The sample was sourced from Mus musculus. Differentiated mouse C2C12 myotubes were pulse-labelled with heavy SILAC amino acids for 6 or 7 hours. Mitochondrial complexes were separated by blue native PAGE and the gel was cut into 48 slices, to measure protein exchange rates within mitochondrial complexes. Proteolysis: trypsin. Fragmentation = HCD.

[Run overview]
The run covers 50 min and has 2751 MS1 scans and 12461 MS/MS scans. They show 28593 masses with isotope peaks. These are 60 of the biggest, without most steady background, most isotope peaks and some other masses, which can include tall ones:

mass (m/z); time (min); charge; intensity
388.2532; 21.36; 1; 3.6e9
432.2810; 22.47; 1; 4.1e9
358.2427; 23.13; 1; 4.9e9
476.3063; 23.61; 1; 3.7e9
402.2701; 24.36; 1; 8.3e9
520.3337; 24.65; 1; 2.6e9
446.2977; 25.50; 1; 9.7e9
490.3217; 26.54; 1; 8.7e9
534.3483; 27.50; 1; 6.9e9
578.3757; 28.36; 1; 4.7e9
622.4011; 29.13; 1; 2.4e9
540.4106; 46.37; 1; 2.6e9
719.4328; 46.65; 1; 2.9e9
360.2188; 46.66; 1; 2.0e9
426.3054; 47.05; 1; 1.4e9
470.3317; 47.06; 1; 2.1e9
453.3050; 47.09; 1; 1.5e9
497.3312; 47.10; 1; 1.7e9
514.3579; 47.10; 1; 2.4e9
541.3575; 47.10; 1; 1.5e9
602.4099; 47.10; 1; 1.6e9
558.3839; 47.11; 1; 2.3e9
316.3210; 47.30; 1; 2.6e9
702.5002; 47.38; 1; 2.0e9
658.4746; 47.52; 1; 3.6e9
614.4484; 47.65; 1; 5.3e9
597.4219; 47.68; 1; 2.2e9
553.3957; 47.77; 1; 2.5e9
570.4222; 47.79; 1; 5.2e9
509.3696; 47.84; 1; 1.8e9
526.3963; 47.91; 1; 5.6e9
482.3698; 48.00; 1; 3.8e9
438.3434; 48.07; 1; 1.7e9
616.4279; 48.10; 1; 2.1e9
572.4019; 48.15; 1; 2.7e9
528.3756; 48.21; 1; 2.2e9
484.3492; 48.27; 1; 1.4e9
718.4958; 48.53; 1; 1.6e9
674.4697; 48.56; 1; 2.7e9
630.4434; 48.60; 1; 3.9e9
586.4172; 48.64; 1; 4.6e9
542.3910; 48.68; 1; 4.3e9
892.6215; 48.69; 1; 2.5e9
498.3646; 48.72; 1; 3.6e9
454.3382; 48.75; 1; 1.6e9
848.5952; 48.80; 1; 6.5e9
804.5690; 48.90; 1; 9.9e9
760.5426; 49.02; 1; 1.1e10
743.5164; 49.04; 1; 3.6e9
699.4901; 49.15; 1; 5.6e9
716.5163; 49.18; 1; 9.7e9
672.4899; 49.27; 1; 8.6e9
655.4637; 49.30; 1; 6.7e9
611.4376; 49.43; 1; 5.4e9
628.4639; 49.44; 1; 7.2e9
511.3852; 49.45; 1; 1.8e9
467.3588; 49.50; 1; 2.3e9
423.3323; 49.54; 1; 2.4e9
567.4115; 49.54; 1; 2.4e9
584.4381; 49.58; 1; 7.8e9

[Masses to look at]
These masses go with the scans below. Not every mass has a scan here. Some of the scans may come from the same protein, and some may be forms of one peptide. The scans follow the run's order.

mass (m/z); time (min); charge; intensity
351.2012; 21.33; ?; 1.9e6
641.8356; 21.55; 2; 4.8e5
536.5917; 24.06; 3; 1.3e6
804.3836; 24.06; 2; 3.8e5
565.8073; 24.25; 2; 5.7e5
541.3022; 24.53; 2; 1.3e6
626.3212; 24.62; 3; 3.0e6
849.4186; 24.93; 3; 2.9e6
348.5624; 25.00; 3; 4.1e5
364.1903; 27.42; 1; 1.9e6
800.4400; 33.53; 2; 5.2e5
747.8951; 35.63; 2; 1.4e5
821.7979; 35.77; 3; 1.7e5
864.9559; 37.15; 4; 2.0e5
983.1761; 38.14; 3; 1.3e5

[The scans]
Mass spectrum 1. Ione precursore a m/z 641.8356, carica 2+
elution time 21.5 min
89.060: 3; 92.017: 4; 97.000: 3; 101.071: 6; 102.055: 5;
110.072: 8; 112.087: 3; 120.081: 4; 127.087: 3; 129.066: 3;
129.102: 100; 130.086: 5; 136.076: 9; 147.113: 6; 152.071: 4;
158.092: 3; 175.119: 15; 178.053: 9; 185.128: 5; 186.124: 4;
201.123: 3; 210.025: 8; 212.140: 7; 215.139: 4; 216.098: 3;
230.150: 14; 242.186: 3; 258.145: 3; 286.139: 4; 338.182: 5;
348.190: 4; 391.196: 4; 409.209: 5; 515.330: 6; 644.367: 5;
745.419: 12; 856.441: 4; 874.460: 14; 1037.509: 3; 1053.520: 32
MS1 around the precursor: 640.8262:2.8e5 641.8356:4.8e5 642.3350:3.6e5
Proposed sequence: TKYE[+57.0215]TEVSLR (confidence 20%); alternatively TKYETE[+57.0215]VSLR (confidence 20%)
Too few site-determining ions to place the modification firmly.
Source protein: Keratin, type I cuticular Ha5 (Krt35, Q497I4) (or a close relative), a common contaminant, if the peptide is right
Assignments (best match): 175.119 = y1, 1053.520 = y8, 230.150 = b2, 158.092 = y1-NH3, 212.140 = b2-H2O, 102.055 = imm. E, 112.087 = imm. R-NH3, 136.076 = imm. Y

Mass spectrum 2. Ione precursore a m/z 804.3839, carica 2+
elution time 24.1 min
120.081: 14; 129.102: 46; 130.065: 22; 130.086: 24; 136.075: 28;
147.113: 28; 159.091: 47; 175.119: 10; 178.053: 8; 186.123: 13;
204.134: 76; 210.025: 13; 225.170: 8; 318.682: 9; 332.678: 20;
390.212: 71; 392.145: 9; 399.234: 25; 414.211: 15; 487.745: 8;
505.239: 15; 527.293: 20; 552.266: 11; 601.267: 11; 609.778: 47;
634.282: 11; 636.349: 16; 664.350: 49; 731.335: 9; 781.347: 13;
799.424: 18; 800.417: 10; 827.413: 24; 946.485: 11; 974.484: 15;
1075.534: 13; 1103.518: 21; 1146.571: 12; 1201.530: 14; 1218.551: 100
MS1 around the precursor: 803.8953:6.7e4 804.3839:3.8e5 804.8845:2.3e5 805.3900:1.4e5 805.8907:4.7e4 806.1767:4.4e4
Proposed sequence: RIEQHYFEDWGK (confidence 99%)
Source protein: Metaxin-2 (Mtx2, O88441)
Assignments: 147.113 = y1, 204.134 = y2, 390.212 = y3, 505.239 = y4, 634.282 = y5, 781.347 = y6, 399.234 = b3, 527.293 = b4, 664.350 = b5, 827.413 = b6, 414.211 = b6++, 974.484 = b7, 487.745 = b7++, 1103.518 = b8, 552.266 = b8++, 1218.551 = b9, 609.778 = b9++, 731.335 = b11++, 129.102 = y1-H2O, 130.086 = y1-NH3, 186.123 = y2-H2O, 1201.530 = b9-NH3, 601.267 = b9-NH3++, 799.424 = a6, 946.485 = a7, 1075.534 = a8, 392.145 = internal-FED, 120.081 = imm. F, 136.075 = imm. Y, 159.091 = imm. W

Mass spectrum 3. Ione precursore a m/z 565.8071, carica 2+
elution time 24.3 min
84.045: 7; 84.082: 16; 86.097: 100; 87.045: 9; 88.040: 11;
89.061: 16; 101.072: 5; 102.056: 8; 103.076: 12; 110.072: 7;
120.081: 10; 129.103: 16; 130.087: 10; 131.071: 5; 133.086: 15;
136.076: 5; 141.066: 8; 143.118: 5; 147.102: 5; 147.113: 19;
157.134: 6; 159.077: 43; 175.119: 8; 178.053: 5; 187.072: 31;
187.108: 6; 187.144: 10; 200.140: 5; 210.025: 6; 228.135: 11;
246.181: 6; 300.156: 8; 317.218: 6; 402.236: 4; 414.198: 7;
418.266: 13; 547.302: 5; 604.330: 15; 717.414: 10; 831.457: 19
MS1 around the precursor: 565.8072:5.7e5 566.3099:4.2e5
Proposed sequence: DALNIE[+57.0215]TAVK (confidence 75%)
Source protein: Annexin A2 (Anxa2, P07356), if the peptide is right
Assignments: 147.113 = y1, 246.181 = y2, 317.218 = y3, 418.266 = y4, 604.330 = y5, 717.414 = y6, 831.457 = y7, 187.072 = b2, 300.156 = b3, 414.198 = b4, 129.103 = y1-H2O, 130.087 = y1-NH3, 88.040 = a1, 159.077 = a2, 200.140 = internal-LN-CO, 228.135 = internal-LN, 84.082 = imm. K-NH3, 86.097 = imm. L/I

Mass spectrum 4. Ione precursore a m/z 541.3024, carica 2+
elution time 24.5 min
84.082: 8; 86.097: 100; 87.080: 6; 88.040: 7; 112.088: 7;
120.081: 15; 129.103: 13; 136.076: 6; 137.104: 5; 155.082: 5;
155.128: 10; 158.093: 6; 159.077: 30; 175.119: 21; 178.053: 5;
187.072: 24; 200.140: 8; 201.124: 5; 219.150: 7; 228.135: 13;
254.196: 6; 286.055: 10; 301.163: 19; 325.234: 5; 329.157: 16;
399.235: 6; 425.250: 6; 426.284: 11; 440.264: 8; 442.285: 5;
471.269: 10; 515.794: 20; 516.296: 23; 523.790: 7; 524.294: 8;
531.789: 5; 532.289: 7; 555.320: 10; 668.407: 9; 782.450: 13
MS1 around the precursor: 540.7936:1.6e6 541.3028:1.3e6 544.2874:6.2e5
Proposed sequence: DALNIETAVK[+8.0142] (confidence 99%)
Source protein: Annexin A2 (Anxa2, P07356)
Assignments: 155.128 = y1, 254.196 = y2, 325.234 = y3, 426.284 = y4, 555.320 = y5, 668.407 = y6, 782.450 = y7, 187.072 = b2, 88.040 = a1, 159.077 = a2, 200.140 = internal-LN-CO, 228.135 = internal-LN, 86.097 = imm. L/I

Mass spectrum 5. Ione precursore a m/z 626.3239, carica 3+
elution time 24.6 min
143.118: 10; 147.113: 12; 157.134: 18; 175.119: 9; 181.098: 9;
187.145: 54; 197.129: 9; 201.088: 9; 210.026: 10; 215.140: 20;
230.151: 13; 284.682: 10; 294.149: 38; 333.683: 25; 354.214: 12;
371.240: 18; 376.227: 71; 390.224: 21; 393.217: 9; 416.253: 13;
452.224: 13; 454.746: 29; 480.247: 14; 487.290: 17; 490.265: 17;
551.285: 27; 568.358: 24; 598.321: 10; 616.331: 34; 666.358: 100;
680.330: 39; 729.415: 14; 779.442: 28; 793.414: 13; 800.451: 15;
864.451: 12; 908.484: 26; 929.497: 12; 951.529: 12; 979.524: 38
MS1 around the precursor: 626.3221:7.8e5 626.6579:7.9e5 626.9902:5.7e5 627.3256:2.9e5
Proposed sequence: no confident match

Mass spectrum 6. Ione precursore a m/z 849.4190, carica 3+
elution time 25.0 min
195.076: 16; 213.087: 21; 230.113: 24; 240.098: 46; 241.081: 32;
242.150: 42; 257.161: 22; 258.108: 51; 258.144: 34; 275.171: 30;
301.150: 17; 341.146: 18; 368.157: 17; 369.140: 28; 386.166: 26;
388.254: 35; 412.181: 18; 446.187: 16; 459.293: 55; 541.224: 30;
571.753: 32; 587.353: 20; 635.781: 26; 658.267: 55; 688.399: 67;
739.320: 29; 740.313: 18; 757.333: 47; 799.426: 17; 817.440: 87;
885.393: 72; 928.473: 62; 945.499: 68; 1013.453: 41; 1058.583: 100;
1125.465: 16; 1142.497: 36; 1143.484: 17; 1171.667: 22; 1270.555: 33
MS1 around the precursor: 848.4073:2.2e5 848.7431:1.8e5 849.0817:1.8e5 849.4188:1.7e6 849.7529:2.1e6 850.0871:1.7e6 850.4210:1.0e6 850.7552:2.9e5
Proposed sequence: EQSTNSVNQDLLEAEKWPTTQK (confidence 35%)
Assignments: 275.171 = y2, 258.108 = b2, 446.187 = b4, 257.161 = y2-H2O, 258.144 = y2-NH3, 240.098 = b2-H2O, 241.081 = b2-NH3, 230.113 = a2

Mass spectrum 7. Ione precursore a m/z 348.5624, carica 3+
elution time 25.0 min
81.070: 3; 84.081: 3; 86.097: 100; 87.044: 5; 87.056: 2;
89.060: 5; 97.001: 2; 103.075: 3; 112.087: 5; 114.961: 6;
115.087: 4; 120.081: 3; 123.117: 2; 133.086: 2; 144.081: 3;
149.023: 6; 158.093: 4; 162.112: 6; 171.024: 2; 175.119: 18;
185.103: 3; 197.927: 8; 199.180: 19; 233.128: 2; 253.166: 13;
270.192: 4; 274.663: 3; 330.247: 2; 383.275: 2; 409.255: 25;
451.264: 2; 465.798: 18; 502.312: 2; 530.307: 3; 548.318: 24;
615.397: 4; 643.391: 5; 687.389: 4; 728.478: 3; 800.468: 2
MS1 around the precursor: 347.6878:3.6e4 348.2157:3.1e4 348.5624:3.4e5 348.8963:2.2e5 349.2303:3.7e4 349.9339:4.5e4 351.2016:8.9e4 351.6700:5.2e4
Proposed sequence: LIIRPYLR (confidence 99%)
Source protein: DnaJ homolog subfamily C member 11 (Dnajc11, Q5U458)
Assignments: 175.119 = y1, 451.264 = y3, 548.318 = y4, 274.663 = y4++, 409.255 = y6++, 465.798 = y7++, 158.093 = y1-NH3, 270.192 = y2-H2O, 530.307 = y4-H2O, 687.389 = y5-NH3, 199.180 = a2, 383.275 = internal-IIR, 86.097 = imm. L/I, 112.087 = imm. R-NH3

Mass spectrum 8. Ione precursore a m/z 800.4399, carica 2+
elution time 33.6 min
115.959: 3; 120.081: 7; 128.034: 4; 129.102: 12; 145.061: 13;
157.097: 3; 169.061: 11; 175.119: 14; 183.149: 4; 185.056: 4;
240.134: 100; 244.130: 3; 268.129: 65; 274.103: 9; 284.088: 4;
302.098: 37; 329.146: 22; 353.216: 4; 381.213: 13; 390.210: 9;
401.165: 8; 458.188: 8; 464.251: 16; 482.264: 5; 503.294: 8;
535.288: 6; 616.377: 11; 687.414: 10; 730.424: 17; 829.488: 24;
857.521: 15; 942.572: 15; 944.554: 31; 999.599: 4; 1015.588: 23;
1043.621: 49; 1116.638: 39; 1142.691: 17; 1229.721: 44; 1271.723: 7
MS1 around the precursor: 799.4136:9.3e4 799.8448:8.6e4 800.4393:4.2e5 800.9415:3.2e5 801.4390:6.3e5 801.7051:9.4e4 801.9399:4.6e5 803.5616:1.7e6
Proposed sequence: GVD[+57.0215]EVTIVNILTNR (confidence 80%); alternatively [+57.0215]-GVDEVTIVNILTNR (confidence 10%)
Too few site-determining ions to place the modification firmly.
Source protein: Annexin A2 (Anxa2, P07356)
Assignments (best match): 175.119 = y1, 390.210 = y3, 503.294 = y4, 616.377 = y5, 730.424 = y6, 829.488 = y7, 942.572 = y8, 1043.621 = y9, 1142.691 = y10, 1271.723 = y11, 157.097 = b2, 329.146 = b3, 458.188 = b4, 129.102 = a2, 401.165 = internal-VD[+57.0215]E

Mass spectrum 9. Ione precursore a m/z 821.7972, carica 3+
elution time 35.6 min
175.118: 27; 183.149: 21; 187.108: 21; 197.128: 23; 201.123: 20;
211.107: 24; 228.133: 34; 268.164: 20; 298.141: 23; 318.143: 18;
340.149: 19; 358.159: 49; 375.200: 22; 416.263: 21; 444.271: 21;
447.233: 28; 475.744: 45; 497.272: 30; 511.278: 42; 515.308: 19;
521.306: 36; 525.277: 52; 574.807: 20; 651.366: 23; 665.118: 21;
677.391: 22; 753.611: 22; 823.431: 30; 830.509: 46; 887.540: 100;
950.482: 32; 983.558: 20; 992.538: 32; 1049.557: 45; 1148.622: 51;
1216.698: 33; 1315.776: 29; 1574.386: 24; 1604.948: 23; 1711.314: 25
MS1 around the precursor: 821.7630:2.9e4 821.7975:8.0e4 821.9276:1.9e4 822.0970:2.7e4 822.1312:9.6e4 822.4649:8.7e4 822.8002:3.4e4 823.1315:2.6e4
Proposed sequence: VPFIH[+57.0215]VGNQVVSELGPIVQFVK (confidence 35%)
Source protein: Metaxin-2 (Mtx2, O88441), if the peptide is right
Assignments: 521.306 = y4, 830.509 = y7, 887.540 = y8, 444.271 = y8++, 1216.698 = y11, 1315.776 = y12, 197.128 = b2, 651.366 = b5, 1049.557 = b9, 525.277 = b9++, 1148.622 = b10, 574.807 = b10++, 268.164 = internal-LGP, 375.200 = internal-VQF

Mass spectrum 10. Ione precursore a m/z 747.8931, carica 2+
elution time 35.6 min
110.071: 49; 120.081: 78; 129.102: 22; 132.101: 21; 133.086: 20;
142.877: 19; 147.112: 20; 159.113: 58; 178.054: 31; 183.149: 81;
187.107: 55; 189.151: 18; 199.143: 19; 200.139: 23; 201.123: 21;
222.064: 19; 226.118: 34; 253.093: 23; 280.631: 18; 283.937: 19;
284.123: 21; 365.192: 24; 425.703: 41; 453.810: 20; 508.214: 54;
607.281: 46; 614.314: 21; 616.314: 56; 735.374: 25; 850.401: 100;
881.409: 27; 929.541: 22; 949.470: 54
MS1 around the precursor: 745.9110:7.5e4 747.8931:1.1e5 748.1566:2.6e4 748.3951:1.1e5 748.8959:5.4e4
Proposed sequence: not identified

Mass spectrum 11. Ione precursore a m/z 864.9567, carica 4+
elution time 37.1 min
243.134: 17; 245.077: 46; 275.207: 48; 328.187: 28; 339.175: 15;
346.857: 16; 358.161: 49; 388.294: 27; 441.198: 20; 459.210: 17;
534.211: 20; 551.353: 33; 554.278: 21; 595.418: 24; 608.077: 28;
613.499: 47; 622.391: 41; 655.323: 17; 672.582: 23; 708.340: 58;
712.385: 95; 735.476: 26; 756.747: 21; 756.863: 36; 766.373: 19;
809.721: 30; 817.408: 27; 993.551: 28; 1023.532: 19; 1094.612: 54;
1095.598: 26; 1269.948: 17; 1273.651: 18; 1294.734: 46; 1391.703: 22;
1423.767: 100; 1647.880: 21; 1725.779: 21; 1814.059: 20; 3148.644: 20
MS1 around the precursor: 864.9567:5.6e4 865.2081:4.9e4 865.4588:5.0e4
Proposed sequence: EDLTQEPLPHLPSSGTSGILAPAPEPSISR[+10.0083]LTK[+8.0142] (confidence 60%)
Source protein: Centrosomal protein 192 (Cep192, E9Q4Y4), if the peptide is right
Assignments: 622.391 = y5, 735.476 = y6, 245.077 = b2, 358.161 = b3, 459.210 = b4, 1273.651 = b11, 441.198 = b4-H2O

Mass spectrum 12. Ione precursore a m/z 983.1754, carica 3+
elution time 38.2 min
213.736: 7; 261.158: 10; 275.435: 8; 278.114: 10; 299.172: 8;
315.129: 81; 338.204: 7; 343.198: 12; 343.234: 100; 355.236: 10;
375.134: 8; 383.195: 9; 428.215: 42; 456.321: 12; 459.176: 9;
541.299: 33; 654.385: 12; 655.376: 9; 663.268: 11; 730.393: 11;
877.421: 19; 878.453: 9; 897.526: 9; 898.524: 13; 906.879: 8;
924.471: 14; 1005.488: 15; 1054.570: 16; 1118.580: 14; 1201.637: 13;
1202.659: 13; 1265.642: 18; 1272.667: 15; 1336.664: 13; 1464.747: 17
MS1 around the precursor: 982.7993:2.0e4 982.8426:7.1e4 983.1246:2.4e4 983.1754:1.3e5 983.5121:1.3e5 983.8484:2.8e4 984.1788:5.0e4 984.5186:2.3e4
Proposed sequence: GEQILLSDNAASLAVQAFLQM[+15.9949]C[+57.0215]NLPVK at M+1 (confidence 98%)
Source protein: Metaxin-2 (Mtx2, O88441)
Assignments: 343.234 = y3, 456.321 = y4, 730.393 = y6, 877.421 = y7, 1005.488 = y8, 1118.580 = y9, 1265.642 = y10, 1336.664 = y11, 1464.747 = y12, 315.129 = b3, 428.215 = b4, 541.299 = b5, 654.385 = b6, 1054.570 = y9-CH4SO, 1201.637 = y10-CH4SO, 299.172 = internal-AVQ, 343.198 = internal-AASL, 355.236 = internal-QIL

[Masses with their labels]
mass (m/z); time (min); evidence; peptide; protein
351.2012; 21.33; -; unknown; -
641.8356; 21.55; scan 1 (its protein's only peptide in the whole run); TKYE[+57.0215]TEVSLR (only a guess); Krt35 (or a close relative), a contaminant, if the peptide is right (rests on one peptide)
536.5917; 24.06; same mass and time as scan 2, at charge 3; RIEQHYFEDWGK; Mtx2
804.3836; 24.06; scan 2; RIEQHYFEDWGK; Mtx2
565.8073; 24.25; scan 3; DALNIE[+57.0215]TAVK (uncertain); Anxa2, if the peptide is right
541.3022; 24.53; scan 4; DALNIETAVK[+8.0142]; Anxa2
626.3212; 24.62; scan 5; unknown; -
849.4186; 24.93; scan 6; EQSTNSVNQDLLEAEKWPTTQK (only a guess); -
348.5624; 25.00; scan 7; LIIRPYLR; Dnajc11
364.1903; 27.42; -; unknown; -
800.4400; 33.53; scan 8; GVD[+57.0215]EVTIVNILTNR (site uncertain); Anxa2
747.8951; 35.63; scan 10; unknown; -
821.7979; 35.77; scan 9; VPFIH[+57.0215]VGNQVVSELGPIVQFVK (only a guess); Mtx2, if the peptide is right
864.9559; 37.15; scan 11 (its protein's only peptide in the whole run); EDLTQEPLPHLPSSGTSGILAPAPEPSISR[+10.0083]LTK[+8.0142] (uncertain); Cep192, if the peptide is right (rests on one peptide)
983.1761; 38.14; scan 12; GEQILLSDNAASLAVQAFLQM[+15.9949]C[+57.0215]NLPVK at M+1; Mtx2

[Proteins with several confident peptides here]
- Scans 2 and 12: 2 peptides of Metaxin-2 (Mtx2, O88441). These scans cover residues 30-56 and 248-259 of its 263 residues. Scan 9 may belong here too.
- Scans 4 and 8: 2 peptides of Annexin A2 (Anxa2, P07356). These scans cover residues 38-47 and 50-63 of its 339 residues. Scan 3 may belong here too.